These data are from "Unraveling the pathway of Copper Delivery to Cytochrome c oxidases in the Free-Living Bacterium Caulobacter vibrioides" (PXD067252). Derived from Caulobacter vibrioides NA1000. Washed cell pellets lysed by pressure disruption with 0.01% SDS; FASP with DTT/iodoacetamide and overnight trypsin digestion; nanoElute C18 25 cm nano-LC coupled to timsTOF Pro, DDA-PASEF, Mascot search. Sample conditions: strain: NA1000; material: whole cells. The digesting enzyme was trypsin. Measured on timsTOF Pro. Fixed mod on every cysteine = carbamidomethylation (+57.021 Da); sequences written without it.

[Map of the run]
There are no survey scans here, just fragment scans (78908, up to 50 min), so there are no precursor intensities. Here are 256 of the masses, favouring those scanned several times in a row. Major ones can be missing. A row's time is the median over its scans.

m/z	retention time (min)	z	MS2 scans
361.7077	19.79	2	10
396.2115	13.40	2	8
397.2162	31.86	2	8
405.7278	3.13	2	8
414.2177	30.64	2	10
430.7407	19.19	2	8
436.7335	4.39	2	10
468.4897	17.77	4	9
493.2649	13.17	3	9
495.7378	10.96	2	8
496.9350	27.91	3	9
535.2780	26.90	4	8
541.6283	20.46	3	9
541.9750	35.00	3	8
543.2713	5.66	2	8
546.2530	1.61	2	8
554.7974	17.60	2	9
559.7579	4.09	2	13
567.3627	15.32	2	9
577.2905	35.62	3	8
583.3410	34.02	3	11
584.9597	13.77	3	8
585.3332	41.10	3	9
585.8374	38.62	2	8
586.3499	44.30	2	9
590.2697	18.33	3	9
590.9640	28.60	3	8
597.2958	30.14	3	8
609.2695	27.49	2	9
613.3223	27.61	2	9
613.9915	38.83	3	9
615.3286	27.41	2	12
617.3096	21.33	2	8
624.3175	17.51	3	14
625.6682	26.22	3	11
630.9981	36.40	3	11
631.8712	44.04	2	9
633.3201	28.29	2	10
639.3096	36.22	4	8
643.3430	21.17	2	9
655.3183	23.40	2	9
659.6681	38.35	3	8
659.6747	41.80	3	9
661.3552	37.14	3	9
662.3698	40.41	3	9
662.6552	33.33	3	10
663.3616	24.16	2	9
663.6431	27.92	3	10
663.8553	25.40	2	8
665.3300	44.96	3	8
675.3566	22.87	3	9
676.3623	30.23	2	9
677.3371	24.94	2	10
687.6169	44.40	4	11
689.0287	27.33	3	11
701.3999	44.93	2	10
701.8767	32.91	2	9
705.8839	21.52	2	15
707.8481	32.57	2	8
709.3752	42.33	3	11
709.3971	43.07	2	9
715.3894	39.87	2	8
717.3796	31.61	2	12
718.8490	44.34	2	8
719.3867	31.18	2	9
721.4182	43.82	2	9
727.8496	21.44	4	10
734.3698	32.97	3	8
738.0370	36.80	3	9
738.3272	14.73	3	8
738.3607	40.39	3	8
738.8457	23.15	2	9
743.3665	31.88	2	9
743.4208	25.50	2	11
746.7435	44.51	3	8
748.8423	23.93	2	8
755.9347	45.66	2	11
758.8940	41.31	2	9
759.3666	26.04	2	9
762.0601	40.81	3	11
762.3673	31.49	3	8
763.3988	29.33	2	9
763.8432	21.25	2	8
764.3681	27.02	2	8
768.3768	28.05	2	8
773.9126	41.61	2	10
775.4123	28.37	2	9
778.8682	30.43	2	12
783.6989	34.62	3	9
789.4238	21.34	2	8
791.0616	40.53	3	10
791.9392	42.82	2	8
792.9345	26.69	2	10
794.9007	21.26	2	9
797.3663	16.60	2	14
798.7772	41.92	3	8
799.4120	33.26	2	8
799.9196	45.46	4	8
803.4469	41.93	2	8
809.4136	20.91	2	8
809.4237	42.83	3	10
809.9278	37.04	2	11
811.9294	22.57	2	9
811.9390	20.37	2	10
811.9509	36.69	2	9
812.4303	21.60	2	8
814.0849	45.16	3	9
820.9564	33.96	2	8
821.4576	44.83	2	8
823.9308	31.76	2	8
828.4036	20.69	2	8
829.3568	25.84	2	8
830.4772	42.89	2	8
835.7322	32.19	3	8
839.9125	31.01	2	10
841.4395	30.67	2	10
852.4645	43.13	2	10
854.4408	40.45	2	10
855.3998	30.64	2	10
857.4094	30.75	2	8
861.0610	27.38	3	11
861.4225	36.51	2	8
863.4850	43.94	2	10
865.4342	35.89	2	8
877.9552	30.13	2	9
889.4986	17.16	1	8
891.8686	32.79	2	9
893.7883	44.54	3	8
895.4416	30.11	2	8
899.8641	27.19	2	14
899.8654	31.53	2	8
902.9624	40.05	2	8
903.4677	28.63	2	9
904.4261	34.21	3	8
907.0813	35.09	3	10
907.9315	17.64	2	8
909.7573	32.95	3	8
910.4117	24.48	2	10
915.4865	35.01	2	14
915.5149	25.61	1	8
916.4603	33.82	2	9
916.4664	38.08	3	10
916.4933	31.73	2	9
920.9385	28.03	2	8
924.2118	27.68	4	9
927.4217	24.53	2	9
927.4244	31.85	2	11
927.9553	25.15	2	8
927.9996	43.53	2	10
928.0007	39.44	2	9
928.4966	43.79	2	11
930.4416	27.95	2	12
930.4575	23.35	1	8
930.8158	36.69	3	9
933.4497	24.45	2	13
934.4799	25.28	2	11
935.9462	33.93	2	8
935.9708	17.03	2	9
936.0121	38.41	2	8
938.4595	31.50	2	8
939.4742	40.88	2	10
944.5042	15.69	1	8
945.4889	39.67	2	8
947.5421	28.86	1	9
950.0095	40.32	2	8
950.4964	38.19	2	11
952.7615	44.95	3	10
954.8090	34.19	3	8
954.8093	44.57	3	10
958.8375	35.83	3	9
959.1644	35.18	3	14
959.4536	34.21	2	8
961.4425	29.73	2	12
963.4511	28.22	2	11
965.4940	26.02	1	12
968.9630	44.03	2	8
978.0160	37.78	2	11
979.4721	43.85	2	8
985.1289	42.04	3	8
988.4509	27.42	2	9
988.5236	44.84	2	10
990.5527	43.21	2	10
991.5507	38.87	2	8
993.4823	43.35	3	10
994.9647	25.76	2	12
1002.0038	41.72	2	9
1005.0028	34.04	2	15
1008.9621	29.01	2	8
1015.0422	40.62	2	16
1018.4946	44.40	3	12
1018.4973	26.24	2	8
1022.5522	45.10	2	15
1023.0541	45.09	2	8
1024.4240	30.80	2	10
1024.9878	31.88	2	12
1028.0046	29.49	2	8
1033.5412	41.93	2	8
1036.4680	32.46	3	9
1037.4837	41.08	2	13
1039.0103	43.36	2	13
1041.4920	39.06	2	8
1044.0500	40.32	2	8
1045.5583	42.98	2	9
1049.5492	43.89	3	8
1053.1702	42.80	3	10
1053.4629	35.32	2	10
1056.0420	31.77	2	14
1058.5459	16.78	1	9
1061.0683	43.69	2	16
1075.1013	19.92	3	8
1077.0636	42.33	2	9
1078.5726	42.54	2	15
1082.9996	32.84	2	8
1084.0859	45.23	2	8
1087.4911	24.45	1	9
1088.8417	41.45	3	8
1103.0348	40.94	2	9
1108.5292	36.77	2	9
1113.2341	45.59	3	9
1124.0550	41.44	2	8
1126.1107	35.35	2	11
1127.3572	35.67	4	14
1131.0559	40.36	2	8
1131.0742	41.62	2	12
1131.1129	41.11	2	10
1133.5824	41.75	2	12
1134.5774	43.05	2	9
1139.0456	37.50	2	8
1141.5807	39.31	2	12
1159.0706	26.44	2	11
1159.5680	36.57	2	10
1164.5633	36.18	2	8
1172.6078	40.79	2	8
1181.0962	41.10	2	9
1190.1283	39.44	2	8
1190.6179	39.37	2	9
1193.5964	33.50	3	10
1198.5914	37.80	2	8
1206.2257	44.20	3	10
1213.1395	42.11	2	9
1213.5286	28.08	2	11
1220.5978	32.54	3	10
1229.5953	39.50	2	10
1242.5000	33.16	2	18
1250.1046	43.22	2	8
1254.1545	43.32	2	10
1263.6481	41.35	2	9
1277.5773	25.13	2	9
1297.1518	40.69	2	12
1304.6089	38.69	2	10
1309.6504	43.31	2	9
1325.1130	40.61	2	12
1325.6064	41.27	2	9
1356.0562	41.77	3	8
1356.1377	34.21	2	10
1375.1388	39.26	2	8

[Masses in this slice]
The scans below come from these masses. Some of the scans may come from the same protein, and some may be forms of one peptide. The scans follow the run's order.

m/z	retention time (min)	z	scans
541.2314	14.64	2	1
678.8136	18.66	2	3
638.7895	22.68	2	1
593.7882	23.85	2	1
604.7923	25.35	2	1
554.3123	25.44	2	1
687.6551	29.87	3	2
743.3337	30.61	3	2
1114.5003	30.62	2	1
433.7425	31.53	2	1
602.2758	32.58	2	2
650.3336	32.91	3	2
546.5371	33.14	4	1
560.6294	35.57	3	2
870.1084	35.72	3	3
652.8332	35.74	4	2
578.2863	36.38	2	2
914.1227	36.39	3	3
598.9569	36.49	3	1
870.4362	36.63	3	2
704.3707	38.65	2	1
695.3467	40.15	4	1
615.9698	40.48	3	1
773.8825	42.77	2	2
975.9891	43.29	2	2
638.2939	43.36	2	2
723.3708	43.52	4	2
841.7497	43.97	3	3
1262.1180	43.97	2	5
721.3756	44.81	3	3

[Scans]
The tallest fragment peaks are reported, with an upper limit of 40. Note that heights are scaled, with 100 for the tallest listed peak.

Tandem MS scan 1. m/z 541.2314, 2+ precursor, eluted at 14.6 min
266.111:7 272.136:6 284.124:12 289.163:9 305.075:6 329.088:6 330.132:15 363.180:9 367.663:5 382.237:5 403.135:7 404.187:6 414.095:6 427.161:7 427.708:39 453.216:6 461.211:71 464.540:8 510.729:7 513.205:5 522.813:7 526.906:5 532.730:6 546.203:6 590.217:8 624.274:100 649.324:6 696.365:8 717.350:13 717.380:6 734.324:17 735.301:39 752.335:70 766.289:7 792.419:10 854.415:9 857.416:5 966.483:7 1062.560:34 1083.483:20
Labelled peaks: 289.163 = y2 +NR | 404.187 = y3 +D | 461.211 = y4 +G | 624.274 = y5 +Y | 752.335 = y6 +Q | 330.132 = b3 +DDV | 272.136 = y2-NH3 | 734.324 = y6-H2O | 735.301 = y6-NH3 | 367.663 = y6-H2O^2
Peptide: DDVQYGDNR
How sure: 0.99

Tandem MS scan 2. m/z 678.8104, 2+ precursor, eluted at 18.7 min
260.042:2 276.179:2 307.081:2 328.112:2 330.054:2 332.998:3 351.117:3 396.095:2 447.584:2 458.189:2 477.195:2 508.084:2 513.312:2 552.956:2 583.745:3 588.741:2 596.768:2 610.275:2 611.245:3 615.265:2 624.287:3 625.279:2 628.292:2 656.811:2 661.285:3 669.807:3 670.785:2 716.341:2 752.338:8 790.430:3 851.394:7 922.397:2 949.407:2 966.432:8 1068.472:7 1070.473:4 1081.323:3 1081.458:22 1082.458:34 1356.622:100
Labelled peaks: 752.338 = y6 | 851.394 = y7 +V | 966.432 = y8 +D | 1081.458 = y9 +D | 1068.472 = b9 | 949.407 = y8-NH3 | 596.768 = y10-NH3^2 | 669.807 = parent-H2O^2 | 1356.622 = parent | 458.189 = internal-DDVQ
Peptide: FKDDVQYGDNR
How sure: 0.99

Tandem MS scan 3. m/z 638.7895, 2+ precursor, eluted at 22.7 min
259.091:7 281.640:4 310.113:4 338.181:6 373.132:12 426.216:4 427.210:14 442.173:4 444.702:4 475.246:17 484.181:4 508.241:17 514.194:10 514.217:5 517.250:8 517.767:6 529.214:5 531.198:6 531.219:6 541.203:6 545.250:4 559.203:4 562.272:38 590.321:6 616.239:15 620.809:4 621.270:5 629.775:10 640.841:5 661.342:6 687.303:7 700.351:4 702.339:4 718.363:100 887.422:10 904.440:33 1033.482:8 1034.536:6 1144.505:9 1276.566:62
Labelled peaks: 338.181 = y2 +YR | 475.246 = y3 +H | 562.272 = y4 +S | 661.342 = y5 +V | 718.363 = y6 +G | 904.440 = y7 +W | 1033.482 = y8 +E | 517.250 = y8^2 | 373.132 = b4 | 616.239 = b6 +WG | 545.250 = y4-NH3 | 700.351 = y6-H2O | 887.422 = y7-NH3 | 508.241 = y8-H2O^2 | 1144.505 = y9-H2O | 541.203 = b5-H2O | 629.775 = parent-H2O^2 | 1276.566 = parent | 259.091 = internal-EE
Peptide: GGEEWGVSHYR
How sure: 0.99

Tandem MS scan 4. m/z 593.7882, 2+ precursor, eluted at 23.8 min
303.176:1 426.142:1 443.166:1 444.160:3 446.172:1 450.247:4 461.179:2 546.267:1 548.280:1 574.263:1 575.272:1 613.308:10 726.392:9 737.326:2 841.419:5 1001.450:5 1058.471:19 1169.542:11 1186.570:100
Labelled peaks: 303.176 = y2 +QR | 450.247 = y3 +F | 613.308 = y4 +Y | 726.392 = y5 +L | 841.419 = y6 +D | 1001.450 = y7 +C | 1058.471 = y8 +G | 461.179 = b4 | 574.263 = b5 +L | 737.326 = b6 +Y | 443.166 = b4-H2O | 546.267 = a5 | 1186.570 = parent | 446.172 = internal-GCDL
Peptide: KGCDLYFQR
How sure: 0.99

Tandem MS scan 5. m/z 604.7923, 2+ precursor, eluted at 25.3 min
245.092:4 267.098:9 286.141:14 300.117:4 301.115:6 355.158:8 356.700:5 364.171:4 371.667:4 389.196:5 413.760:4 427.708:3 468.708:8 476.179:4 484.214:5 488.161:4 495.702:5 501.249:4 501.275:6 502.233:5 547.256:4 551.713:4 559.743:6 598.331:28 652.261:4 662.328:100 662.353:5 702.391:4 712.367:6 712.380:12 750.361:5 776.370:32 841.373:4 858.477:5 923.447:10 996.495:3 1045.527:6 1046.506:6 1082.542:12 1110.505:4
Labelled peaks: 662.328 = y6 | 776.370 = y7 +N | 923.447 = y8 +F | 286.141 = b3 +VDA | 547.256 = b5 +FN | 598.331 = y6-CH4SO | 712.380 = y7-CH4SO
Peptide: VDAFNPM(ox)TAAR
How sure: 0.90

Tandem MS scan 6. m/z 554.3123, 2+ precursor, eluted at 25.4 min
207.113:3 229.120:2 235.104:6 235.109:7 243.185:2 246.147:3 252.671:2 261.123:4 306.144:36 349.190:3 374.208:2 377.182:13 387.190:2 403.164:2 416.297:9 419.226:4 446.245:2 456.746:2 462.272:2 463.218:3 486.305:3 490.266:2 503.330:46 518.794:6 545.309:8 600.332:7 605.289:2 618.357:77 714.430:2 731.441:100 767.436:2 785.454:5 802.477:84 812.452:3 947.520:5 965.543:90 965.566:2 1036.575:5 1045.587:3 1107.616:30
Labelled peaks: 416.297 = y3 +LKR | 503.330 = y4 +S | 618.357 = y5 +D | 731.441 = y6 +L | 802.477 = y7 +A | 965.543 = y8 +Y | 1036.575 = y9 +A | 518.794 = y9^2 | 306.144 = b3 +AAY | 377.182 = b4 +A | 490.266 = b5 +L | 605.289 = b6 +D | 486.305 = y4-NH3 | 785.454 = y7-NH3 | 349.190 = a4 | 462.272 = a5 | 545.309 = parent-H2O^2 | 1107.616 = parent | 207.113 = internal-AY-CO | 229.120 = internal-LD | 235.109 = internal-AY | 387.190 = internal-ALDS | 419.226 = internal-AYAL | 463.218 = internal-YALD
Peptide: AAYALDSLKR
How sure: 0.99

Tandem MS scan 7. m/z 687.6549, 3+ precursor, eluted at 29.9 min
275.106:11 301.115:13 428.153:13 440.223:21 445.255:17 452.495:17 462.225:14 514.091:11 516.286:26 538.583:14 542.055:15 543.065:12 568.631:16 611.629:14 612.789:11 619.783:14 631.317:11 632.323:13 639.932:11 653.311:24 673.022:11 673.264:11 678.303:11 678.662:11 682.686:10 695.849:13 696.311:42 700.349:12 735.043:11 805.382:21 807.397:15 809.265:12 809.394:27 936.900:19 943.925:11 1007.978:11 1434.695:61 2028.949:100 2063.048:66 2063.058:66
Labelled peaks: 445.255 = y5 | 516.286 = y6 +A | 631.317 = y7 +D | 805.382 = y9 +SS | 696.311 = b6 | 809.394 = b7 +I | 462.225 = b8^2 +N | 943.925 = b19^2 | 700.349 = y8-H2O | 678.303 = b6-H2O | 619.783 = b11-H2O^2 | 301.115 = internal-NGE
Peptide: LHGEMQINGEFSSDAAAAGR
How sure: 0.90

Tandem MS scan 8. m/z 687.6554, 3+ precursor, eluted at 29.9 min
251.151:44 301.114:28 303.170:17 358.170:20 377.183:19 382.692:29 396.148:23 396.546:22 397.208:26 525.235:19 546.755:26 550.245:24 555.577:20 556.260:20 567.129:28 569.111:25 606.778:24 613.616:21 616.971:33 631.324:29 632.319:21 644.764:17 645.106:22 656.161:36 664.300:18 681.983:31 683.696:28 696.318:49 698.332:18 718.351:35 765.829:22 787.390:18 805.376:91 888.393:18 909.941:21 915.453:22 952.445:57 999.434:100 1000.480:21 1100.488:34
Same precursor as scan 7 and at about the same time. Recurring here: that scan's b6, y7 and y9.
Labelled peaks: 631.324 = y7 | 718.351 = y8 +S | 805.376 = y9 +S | 952.445 = y10 +F | 251.151 = b2 +LH | 696.318 = b6 | 550.245 = b5-H2O | 681.983 = parent-NH3^3 | 301.114 = internal-NGE
Peptide: LHGEMQINGEFSSDAAAAGR
How sure: 0.90

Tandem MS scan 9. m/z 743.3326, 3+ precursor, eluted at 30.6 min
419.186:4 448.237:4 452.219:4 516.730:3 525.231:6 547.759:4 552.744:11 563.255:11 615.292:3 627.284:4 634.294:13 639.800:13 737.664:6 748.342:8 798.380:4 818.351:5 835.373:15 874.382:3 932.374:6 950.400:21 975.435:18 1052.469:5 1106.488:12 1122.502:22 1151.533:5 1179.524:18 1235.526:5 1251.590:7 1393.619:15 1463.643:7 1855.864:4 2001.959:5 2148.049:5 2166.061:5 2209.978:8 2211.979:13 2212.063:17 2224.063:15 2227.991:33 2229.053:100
Labelled peaks: 448.237 = y3 +ICR | 563.255 = y4 +D | 634.294 = y5 +A | 748.342 = y6 +N | 835.373 = y7 +S | 950.400 = y8 +D | 525.231 = y9^2 +V | 1106.488 = y10 +G | 627.284 = y11^2 +F | 452.219 = b4 | 615.292 = b5 +Y | 874.382 = b7 +MQ | 975.435 = b8 +T | 1122.502 = b9 +F | 1179.524 = b10 +G | 639.800 = b11^2 +V | 1393.619 = b12 +D | 818.351 = y7-NH3 | 932.374 = y8-H2O | 516.730 = y9-NH3^2 | 1235.526 = y11-H2O | 552.744 = b9-H2O^2 | 1463.643 = b13-NH3 | 1151.533 = a10 | 737.664 = parent-NH3^3 | 2227.991 = parent
Peptide: AKHDYMQTFGVDSNADICR
How sure: 0.99

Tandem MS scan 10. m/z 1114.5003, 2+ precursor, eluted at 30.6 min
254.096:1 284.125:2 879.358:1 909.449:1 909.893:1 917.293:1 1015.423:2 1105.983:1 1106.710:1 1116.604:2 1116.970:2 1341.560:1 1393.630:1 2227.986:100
Labelled peaks: 1393.630 = b12 | 1105.983 = parent-NH3^2 | 2227.986 = parent
Peptide: AKHDYMQTFGVDSNADICR
How sure: 0.60

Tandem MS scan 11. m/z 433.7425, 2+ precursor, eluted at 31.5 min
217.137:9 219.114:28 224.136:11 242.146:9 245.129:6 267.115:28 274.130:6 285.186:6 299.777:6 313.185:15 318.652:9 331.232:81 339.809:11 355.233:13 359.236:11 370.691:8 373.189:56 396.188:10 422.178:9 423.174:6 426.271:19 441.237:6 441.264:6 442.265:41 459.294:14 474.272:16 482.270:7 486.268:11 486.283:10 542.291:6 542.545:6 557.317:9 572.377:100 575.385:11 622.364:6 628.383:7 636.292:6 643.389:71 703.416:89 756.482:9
Labelled peaks: 331.232 = y3 +LAK | 459.294 = y4 +Q | 572.377 = y5 +I | 703.416 = y6 +M | 442.265 = y4-NH3 | 267.115 = a2 | 313.185 = internal-QLA | 355.233 = internal-IQL | 373.189 = internal-MIQ | 426.271 = internal-IQLA
Peptide: YMIQLAK
How sure: 0.99

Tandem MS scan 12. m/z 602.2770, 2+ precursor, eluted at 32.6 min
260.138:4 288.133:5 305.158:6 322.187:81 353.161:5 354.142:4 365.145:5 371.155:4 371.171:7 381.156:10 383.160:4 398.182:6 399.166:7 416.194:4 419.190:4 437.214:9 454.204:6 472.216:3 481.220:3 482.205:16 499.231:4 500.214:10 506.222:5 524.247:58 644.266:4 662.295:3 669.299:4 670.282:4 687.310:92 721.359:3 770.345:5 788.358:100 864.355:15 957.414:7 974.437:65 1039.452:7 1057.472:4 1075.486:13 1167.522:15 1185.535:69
Labelled peaks: 322.187 = y2 +FR | 437.214 = y3 +D | 524.247 = y4 +S | 687.310 = y5 +Y | 788.358 = y6 +T | 974.437 = y7 +W | 1075.486 = y8 +T | 416.194 = b3 +QTW | 305.158 = y2-NH3 | 669.299 = y5-H2O | 670.282 = y5-NH3 | 770.345 = y6-H2O | 957.414 = y7-NH3 | 1057.472 = y8-H2O | 398.182 = b3-H2O | 399.166 = b3-NH3 | 499.231 = b4-H2O | 500.214 = b4-NH3 | 662.295 = b5-H2O | 864.355 = b7-H2O | 260.138 = internal-TW-CO | 288.133 = internal-TW
Peptide: QTWTYSDFR
How sure: 0.99

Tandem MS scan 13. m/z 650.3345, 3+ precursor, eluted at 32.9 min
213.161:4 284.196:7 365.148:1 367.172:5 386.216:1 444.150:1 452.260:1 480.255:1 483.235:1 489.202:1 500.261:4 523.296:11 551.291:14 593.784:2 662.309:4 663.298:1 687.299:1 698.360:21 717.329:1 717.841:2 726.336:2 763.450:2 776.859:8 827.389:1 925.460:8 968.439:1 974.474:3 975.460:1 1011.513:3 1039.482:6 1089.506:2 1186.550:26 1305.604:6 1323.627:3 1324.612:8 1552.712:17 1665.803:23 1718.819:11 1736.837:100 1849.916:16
Labelled peaks: 386.216 = y3 +PNR | 500.261 = y4 +N | 698.360 = y6 +PT | 827.389 = y7 +E | 974.474 = y8 +F | 1089.506 = y9 +D | 1186.550 = y10 +P | 593.784 = y10^2 | 1323.627 = y11 +H | 662.309 = y11^2 | 726.336 = y12^2 +Q | 1552.712 = y13 +T | 776.859 = y13^2 | 1665.803 = y14 +L | 1736.837 = y15 +A | 1849.916 = y16 +I | 925.460 = y16^2 | 213.161 = b2 +VI | 284.196 = b3 +A | 763.450 = b7 | 483.235 = y4-NH3 | 1305.604 = y11-H2O | 717.329 = y12-H2O^2 | 1718.819 = y15-H2O | 367.172 = internal-TQH | 480.255 = internal-LTQH | 489.202 = internal-PDFE | 687.299 = internal-PDFEPT
Peptide: VIALTQHPDFEPTNPNR
How sure: 0.99

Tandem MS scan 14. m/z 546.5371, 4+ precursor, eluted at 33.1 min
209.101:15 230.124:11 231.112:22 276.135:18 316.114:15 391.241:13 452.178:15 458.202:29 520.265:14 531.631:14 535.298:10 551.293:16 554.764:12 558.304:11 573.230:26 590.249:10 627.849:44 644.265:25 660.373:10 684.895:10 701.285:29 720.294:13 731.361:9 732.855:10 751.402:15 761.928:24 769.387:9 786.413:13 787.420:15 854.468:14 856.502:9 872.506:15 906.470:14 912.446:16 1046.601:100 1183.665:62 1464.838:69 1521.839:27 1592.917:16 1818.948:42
Labelled peaks: 1046.601 = y9 | 1183.665 = y10 +H | 627.849 = y11^2 +A | 1464.838 = y13 +PL | 1521.839 = y14 +G | 1592.917 = y15 +A | 531.631 = y15^3 | 854.468 = y16^2 +D | 276.135 = b2 +QF | 1818.948 = y17-H2O | 458.202 = b4-H2O | 573.230 = b5-H2O | 644.265 = b6-H2O | 701.285 = b7-H2O | 316.114 = internal-AED
Peptide: QFAEDAGPLAHPVRPSSYLK
How sure: 0.90

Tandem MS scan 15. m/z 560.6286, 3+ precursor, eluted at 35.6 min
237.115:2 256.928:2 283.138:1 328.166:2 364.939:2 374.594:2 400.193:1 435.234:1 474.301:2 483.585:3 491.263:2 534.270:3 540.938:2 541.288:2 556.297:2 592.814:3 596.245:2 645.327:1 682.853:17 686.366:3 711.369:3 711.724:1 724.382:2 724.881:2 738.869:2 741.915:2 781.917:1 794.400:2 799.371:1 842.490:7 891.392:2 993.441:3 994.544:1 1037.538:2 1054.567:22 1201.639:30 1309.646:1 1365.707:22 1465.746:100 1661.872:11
Labelled peaks: 474.301 = y4 | 842.490 = y7 +RPD | 1054.567 = y9 +PD | 1201.639 = y10 +F | 682.853 = y11^2 +Y | 1465.746 = y12 +T | 1037.538 = y9-NH3 | 592.814 = y10-NH3^2
Peptide: TITYFPDRPDVLSR
How sure: 0.90

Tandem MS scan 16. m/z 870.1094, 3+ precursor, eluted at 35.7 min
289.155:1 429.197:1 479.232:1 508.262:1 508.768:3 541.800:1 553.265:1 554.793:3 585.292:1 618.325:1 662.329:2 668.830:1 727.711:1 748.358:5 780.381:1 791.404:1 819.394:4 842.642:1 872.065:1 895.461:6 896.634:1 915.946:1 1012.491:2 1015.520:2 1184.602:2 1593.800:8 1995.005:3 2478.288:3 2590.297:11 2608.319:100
Labelled peaks: 748.358 = y8 | 819.394 = y9 +A | 1015.520 = y11 +PV | 508.262 = y11^2 | 1995.005 = y20 | 429.197 = b4 | 554.793 = b10^2 | 1593.800 = b15 | 895.461 = b17^2 +PV | 2608.319 = parent
Peptide: IEADGKFPHLLSNGNPVASGSLDGGR
How sure: 0.60

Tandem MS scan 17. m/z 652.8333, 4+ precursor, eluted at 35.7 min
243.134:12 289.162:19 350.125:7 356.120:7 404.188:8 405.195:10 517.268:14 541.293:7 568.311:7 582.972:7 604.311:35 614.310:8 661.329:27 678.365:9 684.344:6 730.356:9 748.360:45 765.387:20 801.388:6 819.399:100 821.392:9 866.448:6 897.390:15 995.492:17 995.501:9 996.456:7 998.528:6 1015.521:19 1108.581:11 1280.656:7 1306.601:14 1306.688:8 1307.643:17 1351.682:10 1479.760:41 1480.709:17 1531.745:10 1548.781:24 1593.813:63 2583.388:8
Labelled peaks: 289.162 = y3 +GGR | 404.188 = y4 +D | 517.268 = y5 +L | 604.311 = y6 +S | 661.329 = y7 +G | 748.360 = y8 +S | 819.399 = y9 +A | 1015.521 = y11 +PV | 243.134 = b2 +IE | 614.310 = b6 | 995.492 = b9 +FPH | 1108.581 = b10 +L | 1479.760 = b14 | 1593.813 = b15 +N | 730.356 = y8-H2O | 801.388 = y9-H2O
Peptide: IEADGKFPHLLSNGNPVASGSLDGGR
How sure: 0.99

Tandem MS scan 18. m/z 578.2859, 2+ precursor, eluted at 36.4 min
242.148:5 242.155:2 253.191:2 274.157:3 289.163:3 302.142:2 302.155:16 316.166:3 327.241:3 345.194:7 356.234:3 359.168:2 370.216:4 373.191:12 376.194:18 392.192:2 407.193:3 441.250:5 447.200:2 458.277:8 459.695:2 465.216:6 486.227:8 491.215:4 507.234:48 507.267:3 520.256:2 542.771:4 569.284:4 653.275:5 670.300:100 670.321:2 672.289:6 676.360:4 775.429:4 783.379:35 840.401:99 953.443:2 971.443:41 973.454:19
Labelled peaks: 289.163 = y3 +GGR | 376.194 = y4 +S | 507.234 = y5 +M | 670.300 = y6 +Y | 783.379 = y7 +L | 392.192 = y7^2 | 840.401 = y8 +G | 971.443 = y9 +M | 486.227 = y9^2 | 542.771 = y10^2 +L | 316.166 = b3 +ALM | 373.191 = b4 +G | 359.168 = y4-NH3 | 653.275 = y6-NH3 | 953.443 = y9-H2O | 345.194 = a4 | 569.284 = parent-H2O^2 | 302.155 = internal-LMG | 465.216 = internal-MGLY
Peptide: ALMGLYMSGGR
How sure: 0.99

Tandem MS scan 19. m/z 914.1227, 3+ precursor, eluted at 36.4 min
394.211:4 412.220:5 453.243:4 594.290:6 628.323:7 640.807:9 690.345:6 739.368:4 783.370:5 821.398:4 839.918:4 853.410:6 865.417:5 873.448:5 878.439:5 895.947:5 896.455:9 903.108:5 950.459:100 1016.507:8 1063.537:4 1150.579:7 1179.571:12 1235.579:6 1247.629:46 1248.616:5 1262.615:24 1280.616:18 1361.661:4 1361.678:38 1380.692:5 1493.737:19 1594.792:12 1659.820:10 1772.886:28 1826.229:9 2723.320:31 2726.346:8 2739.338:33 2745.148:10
Labelled peaks: 594.290 = y5 | 853.410 = y8 +AST | 950.459 = y9 +P | 1063.537 = y10 +I | 1150.579 = y11 +S | 1247.629 = y12 +P | 1361.661 = y13 +N | 628.323 = b6 | 1016.507 = b9 +M(ox)LQ | 1179.571 = b10 +Y | 1280.616 = b11 +T | 640.807 = b11^2 | 690.345 = b12^2 +V | 1493.737 = b13 +N | 895.947 = b16^2 +PSI | 1262.615 = b11-H2O | 1361.678 = b12-H2O | 1659.820 = b15-H2O | 1772.886 = b16-H2O | 412.220 = internal-TVNP | 896.455 = b16^2+i
Peptide: AELKGEM(ox)LQYTVNPSIPASTFNADK
How sure: 0.90

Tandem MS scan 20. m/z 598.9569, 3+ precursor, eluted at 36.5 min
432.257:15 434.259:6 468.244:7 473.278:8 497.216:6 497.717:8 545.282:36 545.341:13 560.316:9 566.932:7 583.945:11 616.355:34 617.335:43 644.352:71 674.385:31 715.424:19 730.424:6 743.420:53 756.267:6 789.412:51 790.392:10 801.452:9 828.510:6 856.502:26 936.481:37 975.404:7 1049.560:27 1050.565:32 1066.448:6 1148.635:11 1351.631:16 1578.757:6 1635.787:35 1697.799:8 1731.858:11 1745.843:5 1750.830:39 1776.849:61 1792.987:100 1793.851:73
Labelled peaks: -
Peptide: none found

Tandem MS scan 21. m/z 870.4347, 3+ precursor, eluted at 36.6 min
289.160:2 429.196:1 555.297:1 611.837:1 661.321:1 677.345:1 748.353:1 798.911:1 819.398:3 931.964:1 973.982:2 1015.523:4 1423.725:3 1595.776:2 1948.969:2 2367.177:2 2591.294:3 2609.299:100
Compared with scan 17, the neutral mass is about 0.98 Da heavier. Shared peaks include scan 17's y3, y7, y8, y9 and y11.
Labelled peaks: 289.160 = y3 +GGR | 661.321 = y7 | 748.353 = y8 +S | 819.398 = y9 +A | 1015.523 = y11 +PV | 2367.177 = y24 | 429.196 = b4 | 1423.725 = b13 | 1948.969 = b19 | 798.911 = y17-H2O^2 | 2609.299 = parent
Peptide: IEADGKFPHLLSN(deam)GNPVASGSLDGGR
How sure: 0.85

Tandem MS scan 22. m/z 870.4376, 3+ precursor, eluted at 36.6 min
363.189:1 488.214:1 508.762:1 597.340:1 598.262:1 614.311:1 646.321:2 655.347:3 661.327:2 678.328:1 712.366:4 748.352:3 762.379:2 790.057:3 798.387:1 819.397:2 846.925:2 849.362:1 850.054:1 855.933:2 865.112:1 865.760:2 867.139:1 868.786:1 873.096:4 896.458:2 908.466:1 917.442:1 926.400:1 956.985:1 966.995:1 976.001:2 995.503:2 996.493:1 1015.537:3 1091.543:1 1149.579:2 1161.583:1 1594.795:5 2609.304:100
Labelled peaks: 661.327 = y7 | 748.352 = y8 +S | 819.397 = y9 +A | 614.311 = b6 | 995.503 = b9 +FPH | 712.366 = b13^2 | 1594.795 = b15 +GN | 1091.543 = b10-NH3 | 2609.304 = parent
Peptide: IEADGKFPHLLSN(deam)GNPVASGSLDGGR
How sure: 0.40

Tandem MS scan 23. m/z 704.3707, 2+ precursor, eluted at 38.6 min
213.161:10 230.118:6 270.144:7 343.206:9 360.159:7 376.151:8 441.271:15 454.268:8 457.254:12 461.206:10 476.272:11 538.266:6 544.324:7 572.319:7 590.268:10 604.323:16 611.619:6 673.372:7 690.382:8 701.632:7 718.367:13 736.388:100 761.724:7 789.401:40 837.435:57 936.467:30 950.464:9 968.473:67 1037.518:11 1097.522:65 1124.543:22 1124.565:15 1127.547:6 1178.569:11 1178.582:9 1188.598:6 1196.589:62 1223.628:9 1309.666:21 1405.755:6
Labelled peaks: 343.206 = y3 +PAR | 457.254 = y4 +N | 604.323 = y5 +F | 718.367 = y6 +N | 789.401 = y7 +A | 936.467 = y8 +F | 1037.518 = y9 +T | 1124.543 = y10 +S | 1223.628 = y11 +V | 690.382 = b7 | 454.268 = b5-H2O
Peptide: ALVSTFANFNPAR
How sure: 0.99
Further peaks fit a co-eluting peptide: VLVEMTPYDLTK, 2+, precursor 704.87. Ions: 213.161 = b2 | 441.271 = b4 | 476.272 = y4 | 736.388 = y6 | 837.435 = y7 | 968.473 = y8 | 1097.522 = y9 | 1196.589 = y10 | 1309.666 = y11

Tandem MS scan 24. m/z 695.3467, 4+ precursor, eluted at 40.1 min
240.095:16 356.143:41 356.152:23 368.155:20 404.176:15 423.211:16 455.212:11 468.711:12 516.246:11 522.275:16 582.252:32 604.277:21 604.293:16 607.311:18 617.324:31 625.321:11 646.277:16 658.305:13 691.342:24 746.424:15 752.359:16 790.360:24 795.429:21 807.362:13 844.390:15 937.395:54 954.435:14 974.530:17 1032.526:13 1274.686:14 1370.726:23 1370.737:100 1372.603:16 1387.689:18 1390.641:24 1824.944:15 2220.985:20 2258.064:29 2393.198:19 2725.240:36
Labelled peaks: 746.424 = y6 | 974.530 = y8 +DL | 1370.726 = y12 | 1824.944 = y16 | 954.435 = b7 | 240.095 = b2-NH3 | 368.155 = b3-NH3 | 604.277 = b5-NH3 | 790.360 = b6-NH3 | 937.395 = b7-NH3 | 468.711 = b7-H2O^2 | 582.252 = b9-NH3^2 | 646.277 = b10-H2O^2 | 1390.641 = b11-H2O | 2258.064 = b19-H2O | 455.212 = internal-PEEV | 625.321 = internal-PLGEDL
Peptide: QQQVHWM(ox)PEEVPLGEDLKDWAVK
How sure: 0.60

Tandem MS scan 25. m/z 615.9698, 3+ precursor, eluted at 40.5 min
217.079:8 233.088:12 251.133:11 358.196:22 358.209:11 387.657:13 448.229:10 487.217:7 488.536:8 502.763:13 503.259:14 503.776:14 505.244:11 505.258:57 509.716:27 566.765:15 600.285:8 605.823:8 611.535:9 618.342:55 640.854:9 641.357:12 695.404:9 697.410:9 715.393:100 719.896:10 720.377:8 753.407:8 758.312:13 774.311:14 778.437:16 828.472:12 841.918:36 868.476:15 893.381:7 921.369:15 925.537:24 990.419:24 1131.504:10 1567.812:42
Labelled peaks: 448.229 = y3 +LCR | 505.258 = y4 +G | 618.342 = y5 +L | 715.393 = y6 +P | 358.196 = y6^2 | 828.472 = y7 +L | 925.537 = y8 +P | 640.854 = y11^2 +AHF | 719.896 = y13^2 +AS | 1567.812 = y14 +E | 841.918 = y15^2 +D | 774.311 = b7 | 387.657 = b7^2 | 921.369 = b8 +F | 509.716 = b9^2 +P | 1131.504 = b10 +L | 893.381 = a8 | 641.357 = y11^2+i
Peptide: YDEASAHFPLPLGLCR
How sure: 0.99

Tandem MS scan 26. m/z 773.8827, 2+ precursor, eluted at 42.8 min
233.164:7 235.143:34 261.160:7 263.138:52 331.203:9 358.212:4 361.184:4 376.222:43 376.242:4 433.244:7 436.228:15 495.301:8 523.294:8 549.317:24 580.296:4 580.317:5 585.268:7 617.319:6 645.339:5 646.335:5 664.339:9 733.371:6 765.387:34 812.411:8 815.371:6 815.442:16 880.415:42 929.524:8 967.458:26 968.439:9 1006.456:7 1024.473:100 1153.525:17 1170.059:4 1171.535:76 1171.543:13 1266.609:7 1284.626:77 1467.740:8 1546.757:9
Labelled peaks: 436.228 = y3 +FNR | 549.317 = y4 +L | 664.339 = y5 +D | 765.387 = y6 +T | 880.415 = y7 +D | 967.458 = y8 +S | 1024.473 = y9 +G | 1171.535 = y10 +F | 1284.626 = y11 +L | 263.138 = b2 +YV | 376.222 = b3 +L | 523.294 = b4 +F | 580.317 = b5 +G | 646.335 = y5-H2O | 1006.456 = y9-H2O | 1153.525 = y10-H2O | 1266.609 = y11-H2O | 358.212 = b3-H2O | 235.143 = a2 | 1546.757 = parent | 233.164 = internal-LF-CO | 261.160 = internal-LF
Peptide: YVLFGSDTDLFNR
How sure: 0.99

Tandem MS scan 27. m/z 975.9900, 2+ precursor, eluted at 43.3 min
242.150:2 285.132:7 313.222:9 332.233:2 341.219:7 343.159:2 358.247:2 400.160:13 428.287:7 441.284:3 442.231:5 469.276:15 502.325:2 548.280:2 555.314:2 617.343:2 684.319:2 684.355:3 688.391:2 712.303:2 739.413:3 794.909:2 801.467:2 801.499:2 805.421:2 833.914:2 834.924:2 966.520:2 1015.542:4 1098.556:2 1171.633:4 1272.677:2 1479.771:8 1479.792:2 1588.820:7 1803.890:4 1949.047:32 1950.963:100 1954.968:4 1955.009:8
Labelled peaks: 502.325 = y4 | 617.343 = y5 +D | 688.391 = y6 +A | 801.467 = y7 +L | 684.355 = y13^2 | 833.914 = y16^2 +DPS | 1803.890 = y17 +H | 285.132 = b2 +FH | 400.160 = b3 +D | 712.303 = b7
Peptide: FHDPSGAGYAFLADEILK
How sure: 0.90

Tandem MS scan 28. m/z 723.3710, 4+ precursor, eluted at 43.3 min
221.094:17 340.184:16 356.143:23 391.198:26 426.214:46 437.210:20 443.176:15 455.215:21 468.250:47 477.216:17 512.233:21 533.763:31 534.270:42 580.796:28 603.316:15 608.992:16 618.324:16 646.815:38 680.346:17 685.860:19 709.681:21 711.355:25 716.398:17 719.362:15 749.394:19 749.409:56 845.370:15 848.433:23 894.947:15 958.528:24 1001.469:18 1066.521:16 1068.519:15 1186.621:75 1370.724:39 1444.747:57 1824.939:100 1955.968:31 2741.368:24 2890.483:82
Labelled peaks: 618.324 = y5 | 580.796 = y10^2 | 1370.724 = y12 +PL | 685.860 = y12^2 | 1824.939 = y16 | 608.992 = y16^3 | 1955.968 = y17 +M | 749.409 = b6 | 468.250 = b7^2 +W | 1066.521 = b8 +M | 533.763 = b8^2 | 646.815 = b10^2 +PE | 356.143 = internal-PEE | 455.215 = internal-PEEV | 512.233 = internal-PLGED
Peptide: KQQQVHWMPEEVPLGEDLKDWAVK
How sure: 0.90

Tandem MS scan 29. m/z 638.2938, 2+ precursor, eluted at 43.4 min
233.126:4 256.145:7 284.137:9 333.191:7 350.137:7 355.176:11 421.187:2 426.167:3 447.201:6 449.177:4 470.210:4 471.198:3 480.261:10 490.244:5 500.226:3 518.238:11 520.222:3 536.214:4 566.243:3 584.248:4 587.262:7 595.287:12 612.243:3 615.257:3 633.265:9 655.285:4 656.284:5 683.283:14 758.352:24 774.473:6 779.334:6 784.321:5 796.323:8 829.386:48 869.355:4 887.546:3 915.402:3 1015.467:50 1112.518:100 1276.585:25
Labelled peaks: 333.191 = y2 +WK | 480.261 = y3 +F | 595.287 = y4 +D | 758.352 = y5 +Y | 829.386 = y6 +A | 1015.467 = y7 +W | 1112.518 = y8 +P | 447.201 = b3 +YPW | 518.238 = b4 +A | 796.323 = b6 +YD | 500.226 = b4-H2O | 233.126 = a2 | 490.244 = a4 | 256.145 = internal-PW-CO | 284.137 = internal-PW | 355.176 = internal-PWA | 421.187 = internal-WAY | 426.167 = internal-YDF | 536.214 = internal-WAYD | 612.243 = internal-YDFW | 633.265 = internal-PWAYD
Peptide: YPWAYDFWK
How sure: 0.99
Further peaks fit a co-eluting peptide: AHFDPSEIQLSQLLSVK, 3+, precursor 638.01. Ions: 471.198 = b4 | 655.285 = b6 | 774.473 = y7 | 784.321 = b7

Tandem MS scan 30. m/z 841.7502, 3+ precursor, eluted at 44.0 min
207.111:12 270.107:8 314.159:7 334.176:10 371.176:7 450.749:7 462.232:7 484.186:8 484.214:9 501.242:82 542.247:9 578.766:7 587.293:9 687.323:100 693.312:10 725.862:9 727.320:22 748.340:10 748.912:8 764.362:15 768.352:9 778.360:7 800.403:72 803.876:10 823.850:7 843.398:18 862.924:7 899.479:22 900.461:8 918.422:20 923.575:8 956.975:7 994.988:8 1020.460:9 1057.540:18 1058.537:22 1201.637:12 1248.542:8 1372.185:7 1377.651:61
Labelled peaks: 501.242 = y5 | 687.323 = y6 +W | 800.403 = y7 +L | 899.479 = y8 +V | 1057.540 = y10 +SA | 994.988 = y20^2 | 334.176 = b3 +AYV | 693.312 = b7 | 764.362 = b8 +A | 484.214 = y5-NH3 | 918.422 = b10-H2O | 1020.460 = b11-NH3 | 1377.651 = b14-H2O | 207.111 = a2 | 270.107 = internal-PGD | 1058.537 = y10+i
Peptide: AYVSNTGAATTWTAASAVLWPGDGR
How sure: 0.90

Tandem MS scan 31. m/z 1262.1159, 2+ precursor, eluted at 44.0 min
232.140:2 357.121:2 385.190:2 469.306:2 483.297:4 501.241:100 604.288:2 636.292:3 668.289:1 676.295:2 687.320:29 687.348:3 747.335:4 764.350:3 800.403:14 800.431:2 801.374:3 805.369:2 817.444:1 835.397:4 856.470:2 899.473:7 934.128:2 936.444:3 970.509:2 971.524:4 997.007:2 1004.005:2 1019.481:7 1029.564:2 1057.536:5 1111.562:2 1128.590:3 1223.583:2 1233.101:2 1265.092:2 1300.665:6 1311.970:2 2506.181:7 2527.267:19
The same neutral mass as scan 30, in a different charge state and at about the same time. Shared peaks include scan 30's b8, y5, y6, y7, y8 and y10.
Labelled peaks: 232.140 = y2 +GR | 501.241 = y5 +PGD | 687.320 = y6 +W | 800.403 = y7 +L | 899.473 = y8 +V | 970.509 = y9 +A | 1057.536 = y10 +S | 1128.590 = y11 +A | 1300.665 = y13 +TA | 636.292 = b6 | 764.350 = b8 +GA | 835.397 = b9 +A | 936.444 = b10 +T | 1223.583 = b12 +TW | 1111.562 = y11-NH3 | 676.295 = b7-NH3 | 747.335 = b8-NH3 | 1019.481 = b11-H2O
Peptide: AYVSNTGAATTWTAASAVLWPGDGR
How sure: 0.99

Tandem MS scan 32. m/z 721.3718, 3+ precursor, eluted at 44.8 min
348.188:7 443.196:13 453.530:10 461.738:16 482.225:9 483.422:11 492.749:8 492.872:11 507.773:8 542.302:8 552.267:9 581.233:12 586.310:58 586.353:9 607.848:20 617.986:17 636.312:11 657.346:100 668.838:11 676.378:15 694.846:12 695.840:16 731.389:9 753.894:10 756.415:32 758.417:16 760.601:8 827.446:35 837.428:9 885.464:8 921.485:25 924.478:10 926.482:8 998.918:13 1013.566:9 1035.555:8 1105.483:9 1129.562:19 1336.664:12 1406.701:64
Labelled peaks: 586.310 = y4 | 657.346 = y5 +A | 756.415 = y6 +V | 827.446 = y7 +A | 921.485 = b9 | 1406.701 = b13 | 837.428 = b16^2 +VAP | 694.846 = b13-H2O^2
Peptide: TLHQGIEAALDWAVAPQWR
How sure: 0.90

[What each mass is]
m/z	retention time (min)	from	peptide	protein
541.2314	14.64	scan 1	DDVQYGDNR	TonB dependent receptor (A0A0H3CDK2)
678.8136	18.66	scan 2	FKDDVQYGDNR	TonB dependent receptor (A0A0H3CDK2)
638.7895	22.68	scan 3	GGEEWGVSHYR	Cyclopropane fatty acid synthase-like protein (A0A0H3CCT6)
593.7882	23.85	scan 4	KGCDLYFQR	pepN
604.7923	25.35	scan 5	VDAFNPM(ox)TAAR	pepN
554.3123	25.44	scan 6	AAYALDSLKR	pepN
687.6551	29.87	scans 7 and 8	LHGEMQINGEFSSDAAAAGR	pepN
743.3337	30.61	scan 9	AKHDYMQTFGVDSNADICR	Ribonucleoside-diphosphate reductase subunit beta (A0A0H3C4U9)
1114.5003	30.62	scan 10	AKHDYMQTFGVDSNADICR (uncertain)	Ribonucleoside-diphosphate reductase subunit beta (A0A0H3C4U9), if the peptide is right
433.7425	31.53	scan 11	YMIQLAK	DUF2218 domain-containing protein (A0A0H3CEE8)
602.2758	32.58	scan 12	QTWTYSDFR	TonB dependent receptor (A0A0H3CDK2)
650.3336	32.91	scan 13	VIALTQHPDFEPTNPNR	pepN
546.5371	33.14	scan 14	QFAEDAGPLAHPVRPSSYLK	pepN
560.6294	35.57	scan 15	TITYFPDRPDVLSR	pepN
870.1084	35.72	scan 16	IEADGKFPHLLSNGNPVASGSLDGGR (uncertain)	pepN, if the peptide is right
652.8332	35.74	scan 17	IEADGKFPHLLSNGNPVASGSLDGGR	pepN
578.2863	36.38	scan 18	ALMGLYMSGGR	pepN
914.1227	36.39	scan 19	AELKGEM(ox)LQYTVNPSIPASTFNADK	TonB dependent receptor (A0A0H3CDK2)
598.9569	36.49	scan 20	no label	-
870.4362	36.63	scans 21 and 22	IEADGKFPHLLSN(deam)GNPVASGSLDGGR	pepN
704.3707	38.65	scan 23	ALVSTFANFNPAR	pepN
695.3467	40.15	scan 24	QQQVHWM(ox)PEEVPLGEDLKDWAVK (uncertain)	Ribonucleoside-diphosphate reductase subunit beta (A0A0H3C4U9), if the peptide is right
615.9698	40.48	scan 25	YDEASAHFPLPLGLCR	DUF2218 domain-containing protein (A0A0H3CEE8)
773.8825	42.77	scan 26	YVLFGSDTDLFNR	pepN
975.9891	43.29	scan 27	FHDPSGAGYAFLADEILK	pepN
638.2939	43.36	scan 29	YPWAYDFWK	Ribonucleoside-diphosphate reductase subunit beta (A0A0H3C4U9)
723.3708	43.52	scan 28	KQQQVHWMPEEVPLGEDLKDWAVK	Ribonucleoside-diphosphate reductase subunit beta (A0A0H3C4U9)
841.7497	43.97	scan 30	AYVSNTGAATTWTAASAVLWPGDGR	TonB dependent receptor (A0A0H3CDK2)
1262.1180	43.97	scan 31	AYVSNTGAATTWTAASAVLWPGDGR	TonB dependent receptor (A0A0H3CDK2)
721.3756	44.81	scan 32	TLHQGIEAALDWAVAPQWR	TonB dependent receptor (A0A0H3CDK2)

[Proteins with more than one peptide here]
- Scans 1, 2, 12, 19, 30, 31 and 32: 6 peptides of TonB dependent receptor (CCNA_03615, A0A0H3CDK2). These scans cover residues 512-555, 558-577 and 652-676 of its 686 residues.
- Scans 4, 5, 6, 7, 8, 13, 14, 15, 17, 18, 21, 23, 26 and 27: 12 peptides of Aminopeptidase N (pepN, P37893). These scans cover residues 108-118, 130-143, 148-173, 225-234, 354-373, 404-412, 547-559, 651-670, 758-774 and 777-818 of its 863 residues. Scans 16 and 22 may belong here too.
- Scans 9, 28 and 29: 3 peptides of Ribonucleoside-diphosphate reductase subunit beta (CCNA_00261, A0A0H3C4U9). These scans cover residues 24-56 and 139-157 of its 347 residues. Scans 10 and 24 may belong here too.
- Scans 11 and 25: 2 peptides of DUF2218 domain-containing protein (CCNA_03804, A0A0H3CEE8). These scans cover residues 30-36 and 46-61 of its 110 residues.